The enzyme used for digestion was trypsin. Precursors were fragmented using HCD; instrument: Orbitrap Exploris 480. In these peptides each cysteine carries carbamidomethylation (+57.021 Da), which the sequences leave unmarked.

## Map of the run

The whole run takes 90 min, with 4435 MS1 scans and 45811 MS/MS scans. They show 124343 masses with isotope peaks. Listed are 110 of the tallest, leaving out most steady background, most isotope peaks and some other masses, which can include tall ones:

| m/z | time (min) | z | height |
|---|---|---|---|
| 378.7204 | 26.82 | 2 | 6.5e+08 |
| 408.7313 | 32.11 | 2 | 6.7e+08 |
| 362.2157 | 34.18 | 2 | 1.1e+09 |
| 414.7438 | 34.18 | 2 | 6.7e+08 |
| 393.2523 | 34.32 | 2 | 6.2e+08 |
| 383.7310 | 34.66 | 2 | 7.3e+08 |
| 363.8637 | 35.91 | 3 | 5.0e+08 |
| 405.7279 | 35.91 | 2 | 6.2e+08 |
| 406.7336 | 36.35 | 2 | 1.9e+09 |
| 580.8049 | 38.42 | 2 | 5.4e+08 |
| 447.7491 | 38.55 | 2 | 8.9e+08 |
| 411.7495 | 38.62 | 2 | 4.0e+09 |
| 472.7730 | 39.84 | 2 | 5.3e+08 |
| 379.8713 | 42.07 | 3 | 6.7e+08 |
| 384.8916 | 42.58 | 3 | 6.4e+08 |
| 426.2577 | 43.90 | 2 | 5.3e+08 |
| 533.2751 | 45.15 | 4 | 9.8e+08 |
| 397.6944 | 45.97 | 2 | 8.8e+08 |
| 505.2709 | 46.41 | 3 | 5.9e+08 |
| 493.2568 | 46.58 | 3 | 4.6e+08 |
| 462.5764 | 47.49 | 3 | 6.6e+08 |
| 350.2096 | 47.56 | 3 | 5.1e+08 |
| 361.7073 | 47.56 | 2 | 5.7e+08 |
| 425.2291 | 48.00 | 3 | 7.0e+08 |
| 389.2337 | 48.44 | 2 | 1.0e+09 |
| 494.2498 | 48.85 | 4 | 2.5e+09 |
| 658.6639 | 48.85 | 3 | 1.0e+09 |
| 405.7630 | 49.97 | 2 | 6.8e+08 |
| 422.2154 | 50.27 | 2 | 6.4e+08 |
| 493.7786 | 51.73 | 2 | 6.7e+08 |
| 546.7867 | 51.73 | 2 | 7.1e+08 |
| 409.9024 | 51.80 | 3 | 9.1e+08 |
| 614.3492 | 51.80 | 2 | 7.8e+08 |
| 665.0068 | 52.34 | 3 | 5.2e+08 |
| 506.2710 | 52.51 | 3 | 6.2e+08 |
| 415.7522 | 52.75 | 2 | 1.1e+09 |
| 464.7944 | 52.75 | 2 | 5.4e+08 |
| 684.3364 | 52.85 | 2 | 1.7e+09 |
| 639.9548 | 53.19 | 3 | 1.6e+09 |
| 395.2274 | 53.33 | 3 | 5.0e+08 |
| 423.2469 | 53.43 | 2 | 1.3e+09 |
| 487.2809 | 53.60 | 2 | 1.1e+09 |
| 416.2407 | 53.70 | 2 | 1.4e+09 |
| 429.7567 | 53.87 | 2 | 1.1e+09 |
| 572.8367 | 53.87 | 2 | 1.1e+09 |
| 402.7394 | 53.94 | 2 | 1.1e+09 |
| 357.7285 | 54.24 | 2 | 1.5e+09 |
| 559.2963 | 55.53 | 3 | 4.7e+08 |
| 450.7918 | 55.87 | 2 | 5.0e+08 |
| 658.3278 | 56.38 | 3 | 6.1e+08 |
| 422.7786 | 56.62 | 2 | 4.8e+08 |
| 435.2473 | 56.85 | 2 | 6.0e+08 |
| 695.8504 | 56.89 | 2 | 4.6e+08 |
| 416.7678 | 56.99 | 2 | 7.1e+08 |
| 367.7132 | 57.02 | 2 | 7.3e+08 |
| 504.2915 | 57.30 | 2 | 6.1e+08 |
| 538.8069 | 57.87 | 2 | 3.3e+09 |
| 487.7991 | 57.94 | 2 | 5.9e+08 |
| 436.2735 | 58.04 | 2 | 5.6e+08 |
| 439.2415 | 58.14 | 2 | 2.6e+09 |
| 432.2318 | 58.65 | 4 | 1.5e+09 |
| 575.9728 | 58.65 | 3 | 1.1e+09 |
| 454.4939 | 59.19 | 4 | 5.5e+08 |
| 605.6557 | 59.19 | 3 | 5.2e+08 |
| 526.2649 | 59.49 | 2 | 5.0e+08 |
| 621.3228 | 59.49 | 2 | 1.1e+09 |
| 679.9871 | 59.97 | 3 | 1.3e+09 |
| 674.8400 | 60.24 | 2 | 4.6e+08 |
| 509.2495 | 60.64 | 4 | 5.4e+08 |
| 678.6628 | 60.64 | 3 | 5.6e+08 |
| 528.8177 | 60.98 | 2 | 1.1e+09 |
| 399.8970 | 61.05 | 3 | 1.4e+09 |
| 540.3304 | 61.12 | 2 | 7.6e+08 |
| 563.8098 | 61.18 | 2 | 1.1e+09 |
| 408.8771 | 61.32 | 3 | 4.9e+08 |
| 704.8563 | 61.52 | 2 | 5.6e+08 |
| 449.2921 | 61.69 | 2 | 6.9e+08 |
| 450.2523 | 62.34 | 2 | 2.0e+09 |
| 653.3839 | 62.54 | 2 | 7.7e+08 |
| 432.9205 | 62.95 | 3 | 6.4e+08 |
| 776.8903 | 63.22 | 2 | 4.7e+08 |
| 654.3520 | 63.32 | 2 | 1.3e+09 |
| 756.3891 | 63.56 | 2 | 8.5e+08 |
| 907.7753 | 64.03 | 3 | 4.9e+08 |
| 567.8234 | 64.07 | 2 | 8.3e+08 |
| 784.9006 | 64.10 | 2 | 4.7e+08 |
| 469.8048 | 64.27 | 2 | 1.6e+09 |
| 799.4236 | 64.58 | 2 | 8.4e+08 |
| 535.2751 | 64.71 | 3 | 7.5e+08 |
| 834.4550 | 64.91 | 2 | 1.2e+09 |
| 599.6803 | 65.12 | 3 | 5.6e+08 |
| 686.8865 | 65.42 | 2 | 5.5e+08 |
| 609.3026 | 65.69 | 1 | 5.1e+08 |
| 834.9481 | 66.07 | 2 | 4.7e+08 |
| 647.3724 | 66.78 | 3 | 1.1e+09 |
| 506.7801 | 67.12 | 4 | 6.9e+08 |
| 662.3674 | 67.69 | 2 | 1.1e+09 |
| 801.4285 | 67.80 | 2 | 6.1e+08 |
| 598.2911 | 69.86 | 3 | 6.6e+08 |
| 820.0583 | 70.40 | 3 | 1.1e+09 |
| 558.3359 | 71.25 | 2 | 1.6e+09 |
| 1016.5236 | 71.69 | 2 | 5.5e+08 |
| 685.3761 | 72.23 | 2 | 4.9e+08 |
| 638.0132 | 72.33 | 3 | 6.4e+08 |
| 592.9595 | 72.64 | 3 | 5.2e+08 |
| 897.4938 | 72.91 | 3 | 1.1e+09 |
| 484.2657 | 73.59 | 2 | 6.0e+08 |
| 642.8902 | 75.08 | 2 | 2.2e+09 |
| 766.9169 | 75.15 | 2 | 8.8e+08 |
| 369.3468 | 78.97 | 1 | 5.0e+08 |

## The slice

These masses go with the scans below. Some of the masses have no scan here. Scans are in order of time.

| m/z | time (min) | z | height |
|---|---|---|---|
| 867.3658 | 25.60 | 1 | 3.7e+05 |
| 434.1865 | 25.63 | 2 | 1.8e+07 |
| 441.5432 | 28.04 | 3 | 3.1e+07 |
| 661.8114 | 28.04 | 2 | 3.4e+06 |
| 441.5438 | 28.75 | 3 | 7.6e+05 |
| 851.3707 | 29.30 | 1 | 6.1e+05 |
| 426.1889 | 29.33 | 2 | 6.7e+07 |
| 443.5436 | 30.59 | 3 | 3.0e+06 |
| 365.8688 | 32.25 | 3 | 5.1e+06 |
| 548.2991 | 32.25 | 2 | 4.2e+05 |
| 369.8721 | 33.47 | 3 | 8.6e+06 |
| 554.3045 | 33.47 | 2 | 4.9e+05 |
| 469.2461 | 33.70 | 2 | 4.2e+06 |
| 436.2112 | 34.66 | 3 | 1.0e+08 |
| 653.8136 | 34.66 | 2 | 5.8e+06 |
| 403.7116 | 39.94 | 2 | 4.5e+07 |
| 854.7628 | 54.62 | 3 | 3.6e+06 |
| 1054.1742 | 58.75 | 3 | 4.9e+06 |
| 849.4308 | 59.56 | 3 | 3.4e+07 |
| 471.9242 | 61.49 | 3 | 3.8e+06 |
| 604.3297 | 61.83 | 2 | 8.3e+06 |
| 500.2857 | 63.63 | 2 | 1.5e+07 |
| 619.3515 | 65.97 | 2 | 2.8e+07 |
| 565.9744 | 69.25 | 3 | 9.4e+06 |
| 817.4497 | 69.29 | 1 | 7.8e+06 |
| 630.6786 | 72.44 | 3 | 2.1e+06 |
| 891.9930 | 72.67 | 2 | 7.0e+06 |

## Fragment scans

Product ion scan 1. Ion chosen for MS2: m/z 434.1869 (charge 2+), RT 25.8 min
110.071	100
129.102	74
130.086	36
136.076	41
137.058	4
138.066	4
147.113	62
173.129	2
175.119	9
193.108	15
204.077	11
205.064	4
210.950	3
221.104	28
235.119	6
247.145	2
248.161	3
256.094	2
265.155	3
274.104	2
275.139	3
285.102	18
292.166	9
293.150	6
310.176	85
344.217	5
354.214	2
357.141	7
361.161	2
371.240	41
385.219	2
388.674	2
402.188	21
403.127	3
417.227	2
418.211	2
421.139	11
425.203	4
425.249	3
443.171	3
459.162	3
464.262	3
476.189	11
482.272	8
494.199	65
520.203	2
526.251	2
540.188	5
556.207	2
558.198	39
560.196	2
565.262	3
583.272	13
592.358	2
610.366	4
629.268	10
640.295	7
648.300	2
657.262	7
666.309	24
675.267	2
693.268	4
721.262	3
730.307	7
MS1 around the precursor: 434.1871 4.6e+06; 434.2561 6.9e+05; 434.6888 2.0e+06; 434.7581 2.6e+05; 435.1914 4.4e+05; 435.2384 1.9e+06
Peptide: HM(ox)GTDYK 0.99
Ions assigned:
147.113,y1
310.176,y2
425.203,y3
526.251,y4
583.272,y5
730.307,y6
285.102,b2
443.171,b4
558.198,b5
721.262,b6
129.102,y1-H2O
130.086,y1-NH3
292.166,y2-H2O
293.150,y2-NH3
565.262,y5-H2O
666.309,y6-CH4SO
357.141,y6-NH3 2+
221.104,b2-CH4SO
494.199,b5-CH4SO
540.188,b5-H2O
657.262,b6-CH4SO
693.268,a6
402.188,precursor-CH4SO 2+
205.064,internal M(ox)G
256.094,internal GTD-H2O
274.104,internal GTD
421.139,internal M(ox)GTD
110.071,immonium H
136.076,immonium Y

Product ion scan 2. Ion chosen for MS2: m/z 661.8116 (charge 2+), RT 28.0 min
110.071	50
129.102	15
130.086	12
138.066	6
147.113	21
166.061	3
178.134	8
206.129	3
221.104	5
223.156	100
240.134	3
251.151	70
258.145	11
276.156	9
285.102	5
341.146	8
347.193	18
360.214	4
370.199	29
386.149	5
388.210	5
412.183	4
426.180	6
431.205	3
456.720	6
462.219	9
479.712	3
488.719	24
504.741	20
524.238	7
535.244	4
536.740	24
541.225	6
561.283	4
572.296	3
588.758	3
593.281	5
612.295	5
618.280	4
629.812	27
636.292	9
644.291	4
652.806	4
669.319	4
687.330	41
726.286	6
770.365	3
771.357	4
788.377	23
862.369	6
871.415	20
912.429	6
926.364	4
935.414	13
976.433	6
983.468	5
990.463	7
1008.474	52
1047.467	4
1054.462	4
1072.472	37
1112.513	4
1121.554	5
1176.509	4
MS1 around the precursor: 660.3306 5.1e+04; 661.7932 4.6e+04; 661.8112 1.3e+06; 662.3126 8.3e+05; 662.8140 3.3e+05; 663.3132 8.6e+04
Peptide: HIHM(ox)TPQDAEK 0.99
Ions assigned:
147.113,y1
276.156,y2
347.193,y3
462.219,y4
687.330,y6
788.377,y7
935.414,y8
1072.472,y9
536.740,y9 2+
593.281,y10 2+
251.151,b2
388.210,b3
535.244,b4
636.292,b5
431.205,b7 2+
976.433,b8
488.719,b8 2+
1047.467,b9
524.238,b9 2+
1176.509,b10
588.758,b10 2+
129.102,y1-H2O
130.086,y1-NH3
258.145,y2-H2O
669.319,y6-H2O
770.365,y7-H2O
771.357,y7-NH3
871.415,y8-CH4SO
1008.474,y9-CH4SO
1054.462,y9-H2O
504.741,y9-CH4SO 2+
1121.554,y10-CH4SO
561.283,y10-CH4SO 2+
370.199,b3-H2O
572.296,b5-CH4SO
618.280,b5-H2O
912.429,b8-CH4SO
479.712,b8-H2O 2+
983.468,b9-CH4SO
1112.513,b10-CH4SO
223.156,a2
360.214,a3
629.812,precursor-CH4SO 2+
652.806,precursor-H2O 2+
285.102,internal HM(ox)
341.146,internal PQD
386.149,internal HM(ox)T
412.183,internal PQDA
541.225,internal PQDAE
110.071,immonium H

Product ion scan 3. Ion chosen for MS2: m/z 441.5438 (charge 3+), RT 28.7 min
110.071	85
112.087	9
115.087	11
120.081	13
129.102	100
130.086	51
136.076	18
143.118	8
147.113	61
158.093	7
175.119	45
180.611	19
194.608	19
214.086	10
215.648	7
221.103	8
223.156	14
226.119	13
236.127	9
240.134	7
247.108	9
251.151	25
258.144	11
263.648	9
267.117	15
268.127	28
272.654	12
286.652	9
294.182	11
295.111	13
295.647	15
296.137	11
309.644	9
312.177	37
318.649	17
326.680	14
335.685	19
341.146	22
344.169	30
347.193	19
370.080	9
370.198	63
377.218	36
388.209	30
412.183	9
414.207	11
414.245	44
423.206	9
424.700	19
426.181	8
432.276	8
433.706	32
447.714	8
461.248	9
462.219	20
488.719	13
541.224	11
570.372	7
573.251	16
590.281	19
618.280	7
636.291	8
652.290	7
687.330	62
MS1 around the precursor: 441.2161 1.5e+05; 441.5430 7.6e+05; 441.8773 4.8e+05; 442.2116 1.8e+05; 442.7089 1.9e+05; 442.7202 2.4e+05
The same neutral mass as scan 2, at another charge. The peaks in common include scan 2's b2, b3, b5, b8 2+, y1, y3, y4 and y6.
Peptide: HIHM(ox)TPQDAEK 0.99
Ions assigned:
147.113,y1
347.193,y3
462.219,y4
590.281,y5
687.330,y6
344.169,y6 2+
251.151,b2
388.209,b3
194.608,b3 2+
268.127,b4 2+
636.291,b5
318.649,b5 2+
488.719,b8 2+
129.102,y1-H2O
130.086,y1-NH3
258.144,y2-H2O
573.251,y5-NH3
370.198,b3-H2O
618.280,b5-H2O
309.644,b5-H2O 2+
223.156,a2
226.119,internal PQ
341.146,internal PQD
412.183,internal PQDA
541.224,internal PQDAE
110.071,immonium H

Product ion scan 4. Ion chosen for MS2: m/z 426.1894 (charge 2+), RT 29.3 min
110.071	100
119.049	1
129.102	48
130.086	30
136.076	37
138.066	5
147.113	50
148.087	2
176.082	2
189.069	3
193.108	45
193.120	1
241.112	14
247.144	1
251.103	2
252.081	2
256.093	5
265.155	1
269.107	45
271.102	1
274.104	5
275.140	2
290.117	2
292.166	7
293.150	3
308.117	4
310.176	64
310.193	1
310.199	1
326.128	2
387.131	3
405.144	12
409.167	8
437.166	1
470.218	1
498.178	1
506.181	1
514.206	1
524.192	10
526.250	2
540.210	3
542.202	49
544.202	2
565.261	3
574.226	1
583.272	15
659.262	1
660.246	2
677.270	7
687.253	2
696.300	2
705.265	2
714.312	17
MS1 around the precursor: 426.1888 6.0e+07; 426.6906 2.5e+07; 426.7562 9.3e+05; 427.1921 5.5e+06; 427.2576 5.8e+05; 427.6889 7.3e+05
Compared with scan 1, this peptide measures about 16.00 Da lighter. Recurring here: scan 1's y1, y2, y4 and y5. Moved by the same mass: that scan's b2 to 269.107, b5 to 542.202, b6 to 705.265, y6 to 714.312.
Peptide: HMGTDYK 0.99
Ions assigned:
147.113,y1
310.176,y2
526.250,y4
583.272,y5
714.312,y6
269.107,b2
326.128,b3
542.202,b5
705.265,b6
129.102,y1-H2O
130.086,y1-NH3
292.166,y2-H2O
293.150,y2-NH3
565.261,y5-H2O
696.300,y6-H2O
308.117,b3-H2O
409.167,b4-H2O
524.192,b5-H2O
687.253,b6-H2O
241.112,a2
514.206,a5
677.270,a6
189.069,internal MG
256.093,internal GTD-H2O
274.104,internal GTD
290.117,internal MGT
405.144,internal MGTD
437.166,internal GTDY
110.071,immonium H
136.076,immonium Y

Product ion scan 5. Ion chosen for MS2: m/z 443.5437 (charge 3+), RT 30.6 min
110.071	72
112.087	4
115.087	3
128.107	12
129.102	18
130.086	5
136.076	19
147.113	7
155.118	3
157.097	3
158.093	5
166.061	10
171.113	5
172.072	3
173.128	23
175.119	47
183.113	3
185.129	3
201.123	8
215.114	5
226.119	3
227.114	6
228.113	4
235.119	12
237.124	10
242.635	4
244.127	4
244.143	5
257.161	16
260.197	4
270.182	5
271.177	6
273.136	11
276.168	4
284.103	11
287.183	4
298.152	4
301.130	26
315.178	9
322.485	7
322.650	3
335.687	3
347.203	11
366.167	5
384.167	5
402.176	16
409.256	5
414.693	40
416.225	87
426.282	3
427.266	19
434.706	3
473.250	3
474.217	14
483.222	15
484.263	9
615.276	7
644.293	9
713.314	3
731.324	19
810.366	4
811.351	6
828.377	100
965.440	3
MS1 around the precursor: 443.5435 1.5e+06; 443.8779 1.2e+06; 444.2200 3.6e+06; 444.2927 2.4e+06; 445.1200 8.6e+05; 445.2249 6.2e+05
Peptide: VTYHPSCHATR 0.99
Ions assigned:
175.119,y1
276.168,y2
347.203,y3
484.263,y4
242.635,y4 2+
644.293,y5
322.650,y5 2+
731.324,y6
366.167,y6 2+
828.377,y7
414.693,y7 2+
965.440,y8
483.222,y8 2+
322.485,y8 3+
615.276,y10 2+
201.123,b2
158.093,y1-NH3
713.314,y6-H2O
810.366,y7-H2O
811.351,y7-NH3
474.217,y8-H2O 2+
183.113,b2-H2O
173.128,a2
235.119,internal HP
273.136,internal YH-CO
301.130,internal YH
384.167,internal TYH-H2O
402.176,internal TYH
110.071,immonium H
112.087,immonium R-NH3
136.076,immonium Y

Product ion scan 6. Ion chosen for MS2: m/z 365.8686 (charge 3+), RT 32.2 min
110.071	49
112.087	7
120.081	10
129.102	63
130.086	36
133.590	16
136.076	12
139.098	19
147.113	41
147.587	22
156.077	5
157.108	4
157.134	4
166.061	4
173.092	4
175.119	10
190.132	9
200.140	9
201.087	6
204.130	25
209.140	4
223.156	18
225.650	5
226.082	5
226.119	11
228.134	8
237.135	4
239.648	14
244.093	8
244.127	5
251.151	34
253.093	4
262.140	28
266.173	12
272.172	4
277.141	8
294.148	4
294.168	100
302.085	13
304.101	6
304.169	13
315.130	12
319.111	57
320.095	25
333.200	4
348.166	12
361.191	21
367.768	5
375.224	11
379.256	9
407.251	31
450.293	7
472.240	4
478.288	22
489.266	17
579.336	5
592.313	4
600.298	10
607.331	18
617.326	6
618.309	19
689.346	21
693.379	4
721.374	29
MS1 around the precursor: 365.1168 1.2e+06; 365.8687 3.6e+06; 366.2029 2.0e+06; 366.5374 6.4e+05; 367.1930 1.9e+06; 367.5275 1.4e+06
Peptide: RHLAENLDK 0.99
Ions assigned:
147.113,y1
262.140,y2
375.224,y3
489.266,y4
618.309,y5
689.346,y6
294.168,b2
147.587,b2 2+
407.251,b3
204.130,b3 2+
478.288,b4
239.648,b4 2+
607.331,b5
304.169,b5 2+
721.374,b6
361.191,b6 2+
129.102,y1-H2O
130.086,y1-NH3
244.127,y2-H2O
472.240,y4-NH3
600.298,y5-H2O
277.141,b2-NH3
266.173,a2
379.256,a3
450.293,a4
579.336,a5
693.379,a6
173.092,internal AE-CO
200.140,internal NL-CO
201.087,internal AE
223.156,internal HL-CO
226.082,internal EN-H2O
228.134,internal NL
244.093,internal EN
251.151,internal HL
315.130,internal AEN
110.071,immonium H
112.087,immonium R-NH3

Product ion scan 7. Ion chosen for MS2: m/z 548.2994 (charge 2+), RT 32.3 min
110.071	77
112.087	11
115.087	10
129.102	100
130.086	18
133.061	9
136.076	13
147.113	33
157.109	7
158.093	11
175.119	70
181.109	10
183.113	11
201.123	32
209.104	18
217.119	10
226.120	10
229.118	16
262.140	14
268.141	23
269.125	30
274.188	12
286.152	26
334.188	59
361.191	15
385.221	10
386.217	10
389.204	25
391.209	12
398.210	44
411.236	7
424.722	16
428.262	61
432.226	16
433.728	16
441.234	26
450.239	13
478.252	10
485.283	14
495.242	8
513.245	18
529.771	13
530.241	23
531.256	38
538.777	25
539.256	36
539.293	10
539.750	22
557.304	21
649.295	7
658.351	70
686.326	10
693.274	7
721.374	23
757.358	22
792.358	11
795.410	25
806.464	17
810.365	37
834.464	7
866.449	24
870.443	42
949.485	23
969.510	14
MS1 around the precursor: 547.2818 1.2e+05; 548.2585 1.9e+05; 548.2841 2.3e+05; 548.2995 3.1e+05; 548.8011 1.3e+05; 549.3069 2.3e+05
The same neutral mass as scan 6, at another charge and at about the same time. Shared peaks include that scan's b6, b6 2+, y1 and y2.
Peptide: RHLAENLDK 0.90
Ions assigned:
147.113,y1
262.140,y2
721.374,b6
361.191,b6 2+
834.464,b7
949.485,b8
129.102,y1-H2O
130.086,y1-NH3
806.464,a7
539.293,precursor-H2O 2+
110.071,immonium H
112.087,immonium R-NH3

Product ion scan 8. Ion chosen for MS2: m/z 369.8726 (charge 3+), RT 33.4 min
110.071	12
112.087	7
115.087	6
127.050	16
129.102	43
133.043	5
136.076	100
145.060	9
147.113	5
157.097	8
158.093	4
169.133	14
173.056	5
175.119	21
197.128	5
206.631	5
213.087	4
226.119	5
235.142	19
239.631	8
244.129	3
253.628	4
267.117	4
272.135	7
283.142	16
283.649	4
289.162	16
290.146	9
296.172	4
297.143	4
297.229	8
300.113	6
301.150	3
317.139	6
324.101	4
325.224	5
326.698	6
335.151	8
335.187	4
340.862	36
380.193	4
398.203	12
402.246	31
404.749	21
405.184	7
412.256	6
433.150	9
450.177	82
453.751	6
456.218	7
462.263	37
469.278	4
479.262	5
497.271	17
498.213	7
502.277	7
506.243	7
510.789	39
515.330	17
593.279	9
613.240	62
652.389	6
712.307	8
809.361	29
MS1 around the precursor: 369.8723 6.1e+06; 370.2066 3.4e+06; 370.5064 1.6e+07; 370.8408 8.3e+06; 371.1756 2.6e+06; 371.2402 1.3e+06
Peptide: SPDRHLINR 0.99
Ions assigned:
175.119,y1
289.162,y2
402.246,y3
515.330,y4
652.389,y5
326.698,y5 2+
404.749,y6 2+
462.263,y7 2+
510.789,y8 2+
340.862,y8 3+
456.218,b4
593.279,b5
297.143,b5 2+
158.093,y1-NH3
272.135,y2-NH3
453.751,y7-NH3 2+
502.277,y8-NH3 2+
157.097,a2
110.071,immonium H
112.087,immonium R-NH3

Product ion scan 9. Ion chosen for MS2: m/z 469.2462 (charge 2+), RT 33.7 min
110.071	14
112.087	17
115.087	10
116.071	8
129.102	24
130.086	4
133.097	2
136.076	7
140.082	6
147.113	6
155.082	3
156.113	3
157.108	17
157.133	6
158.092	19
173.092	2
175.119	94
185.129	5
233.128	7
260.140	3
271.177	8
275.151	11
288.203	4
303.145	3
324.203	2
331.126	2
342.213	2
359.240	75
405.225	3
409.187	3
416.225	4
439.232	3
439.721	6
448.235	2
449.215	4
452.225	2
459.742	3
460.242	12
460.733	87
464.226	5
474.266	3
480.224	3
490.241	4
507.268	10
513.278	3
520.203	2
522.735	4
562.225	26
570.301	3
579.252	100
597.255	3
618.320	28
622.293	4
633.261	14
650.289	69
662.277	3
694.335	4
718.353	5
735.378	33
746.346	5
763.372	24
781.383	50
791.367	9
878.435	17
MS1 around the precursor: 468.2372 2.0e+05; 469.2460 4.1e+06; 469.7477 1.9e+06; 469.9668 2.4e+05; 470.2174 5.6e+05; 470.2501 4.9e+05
Peptide: RYGSDAIR 0.99
Ions assigned:
175.119,y1
288.203,y2
359.240,y3
474.266,y4
618.320,y6
781.383,y7
464.226,b4
579.252,b5
650.289,b6
763.372,b7
157.108,y1-H2O
158.092,y1-NH3
271.177,y2-NH3
342.213,y3-NH3
303.145,b2-NH3
562.225,b5-NH3
633.261,b6-NH3
746.346,b7-NH3
622.293,a6
735.378,a7
460.242,precursor-H2O 2+
460.733,precursor-NH3 2+
157.133,internal AI-CO
185.129,internal AI
331.126,internal GSDA
112.087,immonium R-NH3
136.076,immonium Y

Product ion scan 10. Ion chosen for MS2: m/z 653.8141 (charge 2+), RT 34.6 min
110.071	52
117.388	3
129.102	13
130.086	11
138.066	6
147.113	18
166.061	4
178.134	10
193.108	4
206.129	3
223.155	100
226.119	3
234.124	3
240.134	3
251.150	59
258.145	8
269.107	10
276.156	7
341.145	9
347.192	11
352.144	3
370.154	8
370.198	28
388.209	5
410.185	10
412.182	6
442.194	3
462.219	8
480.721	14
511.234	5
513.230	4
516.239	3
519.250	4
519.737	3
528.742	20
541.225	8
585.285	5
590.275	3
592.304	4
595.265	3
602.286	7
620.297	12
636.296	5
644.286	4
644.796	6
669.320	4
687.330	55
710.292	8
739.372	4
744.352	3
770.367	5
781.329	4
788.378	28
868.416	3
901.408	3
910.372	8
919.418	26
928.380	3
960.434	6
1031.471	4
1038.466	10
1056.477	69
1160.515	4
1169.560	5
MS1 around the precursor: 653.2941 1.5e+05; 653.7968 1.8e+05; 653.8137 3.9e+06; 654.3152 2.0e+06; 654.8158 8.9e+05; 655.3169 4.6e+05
Relative to scan 2, the neutral mass is about 15.99 Da lighter. The peaks in common include that scan's b2, b3, y1, y2, y3, y4, y6 and y7. Shifted by that mass, divided by the ion's charge: that scan's b4 to 519.250, b5 to 620.297, b8 to 960.434, b8 2+ to 480.721, b9 to 1031.471.
Peptide: HIHMTPQDAEK 0.99
Ions assigned:
147.113,y1
276.156,y2
347.192,y3
462.219,y4
590.275,y5
687.330,y6
788.378,y7
919.418,y8
1056.477,y9
528.742,y9 2+
1169.560,y10
585.285,y10 2+
251.150,b2
388.209,b3
519.250,b4
620.297,b5
960.434,b8
480.721,b8 2+
1031.471,b9
516.239,b9 2+
1160.515,b10
129.102,y1-H2O
130.086,y1-NH3
258.145,y2-H2O
669.320,y6-H2O
770.367,y7-H2O
901.408,y8-H2O
1038.466,y9-H2O
519.737,y9-H2O 2+
370.198,b3-H2O
602.286,b5-H2O
223.155,a2
592.304,a5
226.119,internal PQ
269.107,internal HM
341.145,internal PQD
352.144,internal HMT-H2O
370.154,internal HMT
412.182,internal PQDA
442.194,internal TPQD
541.225,internal PQDAE
110.071,immonium H

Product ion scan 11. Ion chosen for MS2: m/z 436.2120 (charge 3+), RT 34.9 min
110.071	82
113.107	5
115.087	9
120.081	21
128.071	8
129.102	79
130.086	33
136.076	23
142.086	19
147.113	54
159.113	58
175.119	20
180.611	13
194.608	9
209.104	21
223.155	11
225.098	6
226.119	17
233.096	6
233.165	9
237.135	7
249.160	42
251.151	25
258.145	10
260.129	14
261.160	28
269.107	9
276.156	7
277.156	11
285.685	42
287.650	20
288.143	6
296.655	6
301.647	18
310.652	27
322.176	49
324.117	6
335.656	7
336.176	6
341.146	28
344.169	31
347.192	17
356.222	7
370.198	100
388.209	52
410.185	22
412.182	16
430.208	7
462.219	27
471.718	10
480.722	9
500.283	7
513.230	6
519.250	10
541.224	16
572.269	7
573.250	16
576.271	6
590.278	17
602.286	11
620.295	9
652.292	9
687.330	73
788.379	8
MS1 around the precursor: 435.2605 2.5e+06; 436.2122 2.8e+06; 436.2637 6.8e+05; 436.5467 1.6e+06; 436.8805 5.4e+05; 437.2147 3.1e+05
Same neutral mass as scan 10, in a different charge state and at about the same time. The peaks in common include scan 10's b8 2+, y1, y2, y3, y4, y5, y6 and y7.
Peptide: HIHMTPQDAEK 0.99
Ions assigned:
147.113,y1
276.156,y2
347.192,y3
462.219,y4
590.278,y5
687.330,y6
344.169,y6 2+
788.379,y7
251.151,b2
388.209,b3
194.608,b3 2+
519.250,b4
260.129,b4 2+
620.295,b5
310.652,b5 2+
480.722,b8 2+
129.102,y1-H2O
130.086,y1-NH3
258.145,y2-H2O
572.269,y5-H2O
573.250,y5-NH3
335.656,y6-NH3 2+
370.198,b3-H2O
602.286,b5-H2O
301.647,b5-H2O 2+
471.718,b8-H2O 2+
223.155,a2
430.208,precursor-H2O 3+
226.119,internal PQ
233.096,internal MT
269.107,internal HM
341.146,internal PQD
412.182,internal PQDA
541.224,internal PQDAE
110.071,immonium H

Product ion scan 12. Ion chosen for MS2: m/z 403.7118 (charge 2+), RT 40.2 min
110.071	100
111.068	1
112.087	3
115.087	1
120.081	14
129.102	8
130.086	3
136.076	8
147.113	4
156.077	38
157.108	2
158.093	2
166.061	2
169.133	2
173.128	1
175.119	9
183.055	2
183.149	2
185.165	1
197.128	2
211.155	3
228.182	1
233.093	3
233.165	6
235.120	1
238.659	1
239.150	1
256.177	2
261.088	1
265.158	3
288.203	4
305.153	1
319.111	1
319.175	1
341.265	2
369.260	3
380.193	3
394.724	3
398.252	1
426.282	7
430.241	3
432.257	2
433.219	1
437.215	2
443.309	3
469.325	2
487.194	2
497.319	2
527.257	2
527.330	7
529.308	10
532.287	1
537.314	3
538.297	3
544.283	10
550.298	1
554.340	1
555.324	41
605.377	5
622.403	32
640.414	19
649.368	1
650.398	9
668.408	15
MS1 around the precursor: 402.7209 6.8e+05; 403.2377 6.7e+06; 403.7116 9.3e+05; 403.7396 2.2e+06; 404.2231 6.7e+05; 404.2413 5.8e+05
Peptide: YNPGSLR 0.50
Ions assigned:
175.119,y1
288.203,y2
432.257,y4
529.308,y5
265.158,y5 2+
157.108,y1-H2O
158.093,y1-NH3
261.088,b2-NH3
112.087,immonium R-NH3
136.076,immonium Y

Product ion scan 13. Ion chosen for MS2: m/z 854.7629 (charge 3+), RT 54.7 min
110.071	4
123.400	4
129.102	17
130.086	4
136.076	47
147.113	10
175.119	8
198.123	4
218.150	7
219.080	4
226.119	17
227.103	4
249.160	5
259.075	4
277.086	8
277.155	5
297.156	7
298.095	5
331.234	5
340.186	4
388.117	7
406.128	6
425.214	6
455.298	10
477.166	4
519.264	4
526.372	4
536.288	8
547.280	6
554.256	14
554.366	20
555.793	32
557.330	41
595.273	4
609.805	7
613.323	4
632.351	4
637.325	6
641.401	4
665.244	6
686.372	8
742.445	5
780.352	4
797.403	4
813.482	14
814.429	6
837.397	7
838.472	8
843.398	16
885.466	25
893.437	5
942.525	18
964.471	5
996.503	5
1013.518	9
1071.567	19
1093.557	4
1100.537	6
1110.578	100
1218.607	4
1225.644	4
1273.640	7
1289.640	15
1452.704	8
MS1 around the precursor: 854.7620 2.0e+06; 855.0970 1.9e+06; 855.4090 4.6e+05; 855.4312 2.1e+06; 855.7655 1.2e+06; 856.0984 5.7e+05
Peptide: KINVVSTAEEM(ox)AYPQAQEPELAK 0.99
Ions assigned:
147.113,y1
218.150,y2
331.234,y3
557.330,y5
686.372,y6
814.429,y7
885.466,y8
1013.518,y9
1110.578,y10
555.793,y10 2+
1273.640,y11
637.325,y11 2+
455.298,b4
554.366,b5
641.401,b6
742.445,b7
813.482,b8
942.525,b9
1071.567,b10
536.288,b10 2+
1218.607,b11
609.805,b11 2+
1289.640,b12
1452.704,b13
129.102,y1-H2O
130.086,y1-NH3
797.403,y7-NH3
996.503,y9-NH3
1093.557,y10-NH3
547.280,y10-NH3 2+
1225.644,b12-CH4SO
526.372,a5
198.123,internal PQ-CO
219.080,internal M(ox)A
226.119,internal PQ
227.103,internal EP
259.075,internal EM(ox)-H2O
277.086,internal EM(ox)
297.156,internal PQA
340.186,internal PEL
388.117,internal EEM(ox)-H2O
406.128,internal EEM(ox)
425.214,internal PQAQ
477.166,internal AEEM(ox)
554.256,internal PQAQE
136.076,immonium Y

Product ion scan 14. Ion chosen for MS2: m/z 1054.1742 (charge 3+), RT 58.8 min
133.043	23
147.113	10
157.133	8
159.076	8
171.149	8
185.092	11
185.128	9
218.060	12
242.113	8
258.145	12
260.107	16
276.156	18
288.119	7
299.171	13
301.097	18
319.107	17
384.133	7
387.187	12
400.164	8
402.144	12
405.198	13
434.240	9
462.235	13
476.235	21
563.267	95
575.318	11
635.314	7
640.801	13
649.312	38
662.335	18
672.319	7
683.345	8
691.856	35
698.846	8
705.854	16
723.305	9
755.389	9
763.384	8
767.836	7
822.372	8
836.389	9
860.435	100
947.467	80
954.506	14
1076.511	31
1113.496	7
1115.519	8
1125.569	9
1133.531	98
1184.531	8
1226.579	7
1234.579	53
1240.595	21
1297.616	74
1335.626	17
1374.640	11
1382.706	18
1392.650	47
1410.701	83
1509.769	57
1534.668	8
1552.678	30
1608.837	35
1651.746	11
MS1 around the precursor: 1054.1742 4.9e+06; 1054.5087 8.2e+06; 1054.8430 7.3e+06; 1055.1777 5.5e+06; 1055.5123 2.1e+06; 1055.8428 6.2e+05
Peptide: LANYLIEHGNDGIVVCGTTGESPTVSAEEK 0.99
Ions assigned:
147.113,y1
276.156,y2
405.198,y3
476.235,y4
563.267,y5
662.335,y6
763.384,y7
860.435,y8
947.467,y9
1076.511,y10
1133.531,y11
1234.579,y12
1335.626,y13
1392.650,y14
1552.678,y15
1651.746,y16
185.128,b2
299.171,b3
462.235,b4
575.318,b5
954.506,b8
1125.569,b10
1240.595,b11
1297.616,b12
649.312,b12 2+
1410.701,b13
705.854,b13 2+
1509.769,b14
755.389,b14 2+
1608.837,b15
258.145,y2-H2O
387.187,y3-H2O
1115.519,y11-H2O
1374.640,y14-H2O
1534.668,y15-H2O
767.836,y15-H2O 2+
640.801,b12-NH3 2+
157.133,a2
434.240,a4
1382.706,a13
159.076,internal GT
185.092,internal SP
218.060,internal CG
260.107,internal VC
288.119,internal TGE
301.097,internal CGT-H2O
319.107,internal CGT
133.043,immonium C(cam)

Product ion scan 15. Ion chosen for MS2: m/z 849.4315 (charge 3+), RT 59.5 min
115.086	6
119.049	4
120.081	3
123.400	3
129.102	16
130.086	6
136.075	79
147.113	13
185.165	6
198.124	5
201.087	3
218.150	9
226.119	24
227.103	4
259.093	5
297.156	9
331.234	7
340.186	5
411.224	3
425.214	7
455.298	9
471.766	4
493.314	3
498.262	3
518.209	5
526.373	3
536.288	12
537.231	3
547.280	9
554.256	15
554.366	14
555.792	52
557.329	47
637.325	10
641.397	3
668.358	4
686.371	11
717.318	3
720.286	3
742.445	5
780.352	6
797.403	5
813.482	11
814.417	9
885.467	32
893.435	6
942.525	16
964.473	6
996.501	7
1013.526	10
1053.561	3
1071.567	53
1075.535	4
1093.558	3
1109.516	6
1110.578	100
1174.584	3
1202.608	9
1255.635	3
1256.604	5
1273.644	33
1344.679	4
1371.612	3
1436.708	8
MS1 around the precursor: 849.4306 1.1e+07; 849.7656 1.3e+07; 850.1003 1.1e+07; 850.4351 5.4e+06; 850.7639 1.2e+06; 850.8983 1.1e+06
Compared with scan 13, the neutral mass is about 15.99 Da lighter. Recurring here: that scan's y2, y3, y5, y6, y8, y9, y10 and y10 2+. Moved by the same mass: scan 13's b11 to 1202.608, b12 to 1273.644, b13 to 1436.708.
Peptide: KINVVSTAEEMAYPQAQEPELAK 0.99
Ions assigned:
147.113,y1
218.150,y2
331.234,y3
557.329,y5
686.371,y6
885.467,y8
1013.526,y9
1110.578,y10
555.792,y10 2+
1344.679,y12
455.298,b4
554.366,b5
641.397,b6
742.445,b7
813.482,b8
942.525,b9
471.766,b9 2+
1071.567,b10
536.288,b10 2+
1202.608,b11
1273.644,b12
637.325,b12 2+
1436.708,b13
129.102,y1-H2O
130.086,y1-NH3
668.358,y6-H2O
797.403,y7-NH3
996.501,y9-NH3
498.262,y9-H2O 2+
1093.558,y10-NH3
547.280,y10-NH3 2+
1053.561,b10-H2O
1255.635,b12-H2O
526.373,a5
198.124,internal PQ-CO
201.087,internal AE
226.119,internal PQ
227.103,internal EP
259.093,internal EE
297.156,internal PQA
340.186,internal PEL
411.224,internal PELA
425.214,internal PQAQ
554.256,internal PQAQE
136.075,immonium Y

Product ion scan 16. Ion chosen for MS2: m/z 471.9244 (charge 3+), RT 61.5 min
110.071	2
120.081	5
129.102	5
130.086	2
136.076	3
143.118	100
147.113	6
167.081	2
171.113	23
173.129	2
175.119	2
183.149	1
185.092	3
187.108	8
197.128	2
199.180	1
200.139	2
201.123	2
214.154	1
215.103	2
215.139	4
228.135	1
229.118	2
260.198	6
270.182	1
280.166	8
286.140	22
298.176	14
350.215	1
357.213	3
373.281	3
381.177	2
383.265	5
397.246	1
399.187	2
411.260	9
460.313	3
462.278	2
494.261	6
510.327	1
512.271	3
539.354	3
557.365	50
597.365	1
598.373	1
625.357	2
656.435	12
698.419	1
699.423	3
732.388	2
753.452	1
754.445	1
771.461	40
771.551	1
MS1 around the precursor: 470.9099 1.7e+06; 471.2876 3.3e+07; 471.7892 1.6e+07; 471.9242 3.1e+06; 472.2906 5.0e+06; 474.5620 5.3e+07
Peptide: no confident match

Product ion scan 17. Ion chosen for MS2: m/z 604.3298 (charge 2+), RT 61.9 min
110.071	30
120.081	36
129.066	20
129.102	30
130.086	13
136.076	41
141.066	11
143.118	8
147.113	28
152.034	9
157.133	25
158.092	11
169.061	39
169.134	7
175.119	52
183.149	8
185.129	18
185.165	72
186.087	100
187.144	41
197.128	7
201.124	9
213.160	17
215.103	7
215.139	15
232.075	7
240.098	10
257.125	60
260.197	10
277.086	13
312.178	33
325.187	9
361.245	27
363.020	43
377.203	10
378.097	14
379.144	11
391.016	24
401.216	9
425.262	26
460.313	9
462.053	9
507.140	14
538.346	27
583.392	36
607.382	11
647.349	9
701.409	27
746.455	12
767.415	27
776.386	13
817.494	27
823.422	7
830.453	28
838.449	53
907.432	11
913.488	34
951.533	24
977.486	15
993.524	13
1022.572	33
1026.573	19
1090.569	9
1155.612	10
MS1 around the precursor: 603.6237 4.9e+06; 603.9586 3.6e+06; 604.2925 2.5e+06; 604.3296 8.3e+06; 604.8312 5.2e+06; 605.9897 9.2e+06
Peptide: GQALACFVTLK 0.99
Ions assigned:
147.113,y1
260.197,y2
361.245,y3
460.313,y4
607.382,y5
767.415,y6
838.449,y7
951.533,y8
1022.572,y9
186.087,b2
257.125,b3
129.102,y1-H2O
130.086,y1-NH3
169.061,b2-NH3
240.098,b3-NH3
158.092,a2
379.144,internal ACF
120.081,immonium F
Probable co-eluting peptide: IVDDM(ox)ELM(ox)EYLIHR [z=3] - y1 175.119, b2 213.160, y2 312.178, y3 425.262, y4 538.346, y5 701.409, y6 830.453, y7 977.486, y8 1090.569

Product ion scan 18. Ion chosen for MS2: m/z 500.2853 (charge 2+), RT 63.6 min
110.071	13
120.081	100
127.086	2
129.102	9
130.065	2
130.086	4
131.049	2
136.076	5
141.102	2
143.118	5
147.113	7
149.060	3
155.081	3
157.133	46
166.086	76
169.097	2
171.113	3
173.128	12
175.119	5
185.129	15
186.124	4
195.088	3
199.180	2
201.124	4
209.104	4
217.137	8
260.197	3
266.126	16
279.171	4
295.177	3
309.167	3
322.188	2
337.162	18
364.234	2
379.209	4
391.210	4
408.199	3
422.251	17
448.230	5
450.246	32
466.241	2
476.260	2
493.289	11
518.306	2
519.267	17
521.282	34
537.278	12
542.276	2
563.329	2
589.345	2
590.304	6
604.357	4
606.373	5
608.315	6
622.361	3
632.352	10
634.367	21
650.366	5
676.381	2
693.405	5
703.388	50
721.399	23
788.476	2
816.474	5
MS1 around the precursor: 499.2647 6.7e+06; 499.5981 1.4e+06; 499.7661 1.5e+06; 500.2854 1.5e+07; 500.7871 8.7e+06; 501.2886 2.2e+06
Peptide: AIAGHALSIF 0.99
Ions assigned:
166.086,y1
279.171,y2
185.129,b2
450.246,b5
521.282,b6
634.367,b7
721.399,b8
295.177,b4-H2O
703.388,b8-H2O
816.474,b9-H2O
157.133,a2
422.251,a5
493.289,a6
606.373,a7
693.405,a8
173.128,internal LS-CO
195.088,internal GH
201.124,internal LS
209.104,internal HA
266.126,internal AGH
322.188,internal HAL
337.162,internal AGHA
379.209,internal IAGH
110.071,immonium H
120.081,immonium F

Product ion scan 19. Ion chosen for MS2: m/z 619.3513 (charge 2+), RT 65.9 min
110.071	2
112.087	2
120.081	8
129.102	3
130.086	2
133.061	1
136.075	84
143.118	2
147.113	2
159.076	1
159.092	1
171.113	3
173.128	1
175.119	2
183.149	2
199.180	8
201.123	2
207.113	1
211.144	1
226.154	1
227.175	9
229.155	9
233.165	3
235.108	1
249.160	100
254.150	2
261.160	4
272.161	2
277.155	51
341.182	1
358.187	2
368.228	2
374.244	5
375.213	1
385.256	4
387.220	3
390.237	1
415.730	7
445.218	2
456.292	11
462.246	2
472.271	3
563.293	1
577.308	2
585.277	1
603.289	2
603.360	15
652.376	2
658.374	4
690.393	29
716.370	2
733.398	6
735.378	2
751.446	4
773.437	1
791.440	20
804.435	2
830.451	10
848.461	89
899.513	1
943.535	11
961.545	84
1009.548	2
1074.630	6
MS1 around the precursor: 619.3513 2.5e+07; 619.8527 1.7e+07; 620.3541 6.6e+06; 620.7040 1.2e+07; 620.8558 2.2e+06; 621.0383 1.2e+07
Peptide: YLLGTSFARPL 0.99
Ions assigned:
229.155,y2
385.256,y3
456.292,y4
603.360,y5
690.393,y6
791.440,y7
848.461,y8
961.545,y9
1074.630,y10
277.155,b2
390.237,b3
1009.548,b9
211.144,y2-H2O
368.228,y3-NH3
773.437,y7-H2O
387.220,y7-H2O 2+
830.451,y8-H2O
415.730,y8-H2O 2+
943.535,y9-H2O
472.271,y9-H2O 2+
249.160,a2
143.118,internal LG-CO
159.076,internal GT
171.113,internal LG
199.180,internal LL-CO
207.113,internal SF-CO
227.175,internal LL
235.108,internal SF
254.150,internal LGT-H2O
272.161,internal LGT
375.213,internal FAR
462.246,internal SFAR
112.087,immonium R-NH3
120.081,immonium F
136.075,immonium Y

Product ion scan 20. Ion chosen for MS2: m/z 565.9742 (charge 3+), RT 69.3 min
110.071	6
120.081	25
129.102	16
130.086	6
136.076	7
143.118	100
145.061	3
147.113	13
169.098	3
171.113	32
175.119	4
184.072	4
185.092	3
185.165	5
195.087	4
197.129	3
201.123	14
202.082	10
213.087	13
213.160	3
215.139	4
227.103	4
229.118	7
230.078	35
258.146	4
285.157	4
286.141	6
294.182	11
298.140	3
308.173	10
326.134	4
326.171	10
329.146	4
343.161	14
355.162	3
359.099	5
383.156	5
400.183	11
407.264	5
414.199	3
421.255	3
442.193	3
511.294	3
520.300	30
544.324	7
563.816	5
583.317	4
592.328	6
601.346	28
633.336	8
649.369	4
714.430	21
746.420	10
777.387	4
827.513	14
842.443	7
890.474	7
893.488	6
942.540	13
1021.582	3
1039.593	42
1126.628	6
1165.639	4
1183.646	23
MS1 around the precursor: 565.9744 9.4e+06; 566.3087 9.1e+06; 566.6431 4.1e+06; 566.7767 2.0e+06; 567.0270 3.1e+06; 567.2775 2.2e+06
Peptide: AVNDLGSPDLLGHLFK 0.99
Ions assigned:
147.113,y1
294.182,y2
407.264,y3
544.324,y4
601.346,y5
714.430,y6
827.513,y7
942.540,y8
1039.593,y9
520.300,y9 2+
1126.628,y10
563.816,y10 2+
1183.646,y11
592.328,y11 2+
171.113,b2
285.157,b3
400.183,b4
129.102,y1-H2O
130.086,y1-NH3
1021.582,y9-H2O
511.294,y9-H2O 2+
1165.639,y11-H2O
583.317,y11-H2O 2+
383.156,b4-NH3
143.118,a2
145.061,internal GS
185.092,internal SP
195.087,internal GH
201.123,internal DL-CO
202.082,internal ND-CO
213.087,internal PD
229.118,internal DL
230.078,internal ND
258.146,internal LGS
286.141,internal DLG
308.173,internal LGH
326.171,internal PDL
329.146,internal VND
343.161,internal NDL
421.255,internal LLGH
633.336,internal PDLLGH
110.071,immonium H
120.081,immonium F

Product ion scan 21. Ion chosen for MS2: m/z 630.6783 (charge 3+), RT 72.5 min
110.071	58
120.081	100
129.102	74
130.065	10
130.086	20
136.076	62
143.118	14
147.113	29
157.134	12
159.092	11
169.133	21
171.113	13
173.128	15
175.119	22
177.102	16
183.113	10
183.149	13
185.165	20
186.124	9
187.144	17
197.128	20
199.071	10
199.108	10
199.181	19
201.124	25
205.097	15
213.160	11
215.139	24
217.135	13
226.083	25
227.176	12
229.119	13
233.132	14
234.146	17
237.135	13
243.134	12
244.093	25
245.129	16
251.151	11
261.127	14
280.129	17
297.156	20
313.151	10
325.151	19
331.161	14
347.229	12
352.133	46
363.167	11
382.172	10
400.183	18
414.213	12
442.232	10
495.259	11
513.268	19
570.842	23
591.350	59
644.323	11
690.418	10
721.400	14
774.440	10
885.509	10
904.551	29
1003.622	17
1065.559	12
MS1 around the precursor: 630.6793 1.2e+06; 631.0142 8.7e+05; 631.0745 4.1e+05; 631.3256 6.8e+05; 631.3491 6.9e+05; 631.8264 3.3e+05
Peptide: ENVMYIHVTLVPFLSK 0.99
Ions assigned:
147.113,y1
234.146,y2
347.229,y3
591.350,y5
690.418,y6
904.551,y8
1003.622,y9
570.842,y10 2+
774.440,y13 2+
244.093,b2
129.102,y1-H2O
130.086,y1-NH3
226.083,b2-H2O
325.151,b3-H2O
414.213,internal YIH
110.071,immonium H
120.081,immonium F
136.076,immonium Y

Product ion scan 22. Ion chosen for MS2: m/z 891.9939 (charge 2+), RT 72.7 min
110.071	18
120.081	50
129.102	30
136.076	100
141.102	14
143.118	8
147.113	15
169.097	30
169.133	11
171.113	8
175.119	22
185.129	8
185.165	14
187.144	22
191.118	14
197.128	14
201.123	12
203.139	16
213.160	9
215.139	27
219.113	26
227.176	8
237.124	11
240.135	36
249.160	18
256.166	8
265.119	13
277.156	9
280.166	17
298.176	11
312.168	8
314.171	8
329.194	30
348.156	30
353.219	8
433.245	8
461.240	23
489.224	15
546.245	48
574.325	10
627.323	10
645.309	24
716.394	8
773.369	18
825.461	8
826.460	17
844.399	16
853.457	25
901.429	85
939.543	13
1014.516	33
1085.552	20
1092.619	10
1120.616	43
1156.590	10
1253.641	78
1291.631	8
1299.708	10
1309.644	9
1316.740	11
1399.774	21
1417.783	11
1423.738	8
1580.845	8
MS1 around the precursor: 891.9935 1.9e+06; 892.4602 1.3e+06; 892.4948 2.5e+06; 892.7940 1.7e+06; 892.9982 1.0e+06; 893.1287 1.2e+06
Peptide: FAELLAAHPGLPVTYIA 0.99
Ions assigned:
203.139,y2
219.113,b2
348.156,b3
461.240,b4
574.325,b5
716.394,b7
853.457,b8
1120.616,b11
1316.740,b13
1417.783,b14
1580.845,b15
185.129,y2-H2O
1399.774,b14-H2O
191.118,a2
433.245,a4
825.461,a8
1092.619,a11
256.166,internal LAA
280.166,internal PVT-H2O
298.176,internal PVT
314.171,internal AEL
110.071,immonium H
120.081,immonium F
136.076,immonium Y

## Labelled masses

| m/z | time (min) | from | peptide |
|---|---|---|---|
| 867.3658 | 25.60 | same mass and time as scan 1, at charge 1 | HM(ox)GTDYK |
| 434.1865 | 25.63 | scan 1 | HM(ox)GTDYK |
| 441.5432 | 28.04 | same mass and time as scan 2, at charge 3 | HIHM(ox)TPQDAEK |
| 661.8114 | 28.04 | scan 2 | HIHM(ox)TPQDAEK |
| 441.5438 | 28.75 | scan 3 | HIHM(ox)TPQDAEK |
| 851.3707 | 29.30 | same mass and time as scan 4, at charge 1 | HMGTDYK |
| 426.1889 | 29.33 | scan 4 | HMGTDYK |
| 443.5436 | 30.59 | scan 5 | VTYHPSCHATR |
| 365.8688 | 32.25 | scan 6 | RHLAENLDK |
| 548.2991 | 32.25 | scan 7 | RHLAENLDK |
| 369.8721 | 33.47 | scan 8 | SPDRHLINR |
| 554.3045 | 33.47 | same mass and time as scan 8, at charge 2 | SPDRHLINR |
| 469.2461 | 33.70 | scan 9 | RYGSDAIR |
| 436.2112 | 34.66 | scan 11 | HIHMTPQDAEK |
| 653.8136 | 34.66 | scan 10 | HIHMTPQDAEK |
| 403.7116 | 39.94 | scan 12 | YNPGSLR (uncertain) |
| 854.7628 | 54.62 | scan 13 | KINVVSTAEEM(ox)AYPQAQEPELAK |
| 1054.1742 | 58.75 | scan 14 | LANYLIEHGNDGIVVCGTTGESPTVSAEEK |
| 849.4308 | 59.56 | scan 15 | KINVVSTAEEMAYPQAQEPELAK |
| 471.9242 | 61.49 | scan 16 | no label |
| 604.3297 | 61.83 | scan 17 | GQALACFVTLK |
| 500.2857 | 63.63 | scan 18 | AIAGHALSIF |
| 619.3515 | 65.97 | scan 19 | YLLGTSFARPL |
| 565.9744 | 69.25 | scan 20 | AVNDLGSPDLLGHLFK |
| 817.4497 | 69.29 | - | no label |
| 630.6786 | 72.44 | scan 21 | ENVMYIHVTLVPFLSK |
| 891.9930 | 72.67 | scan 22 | FAELLAAHPGLPVTYIA |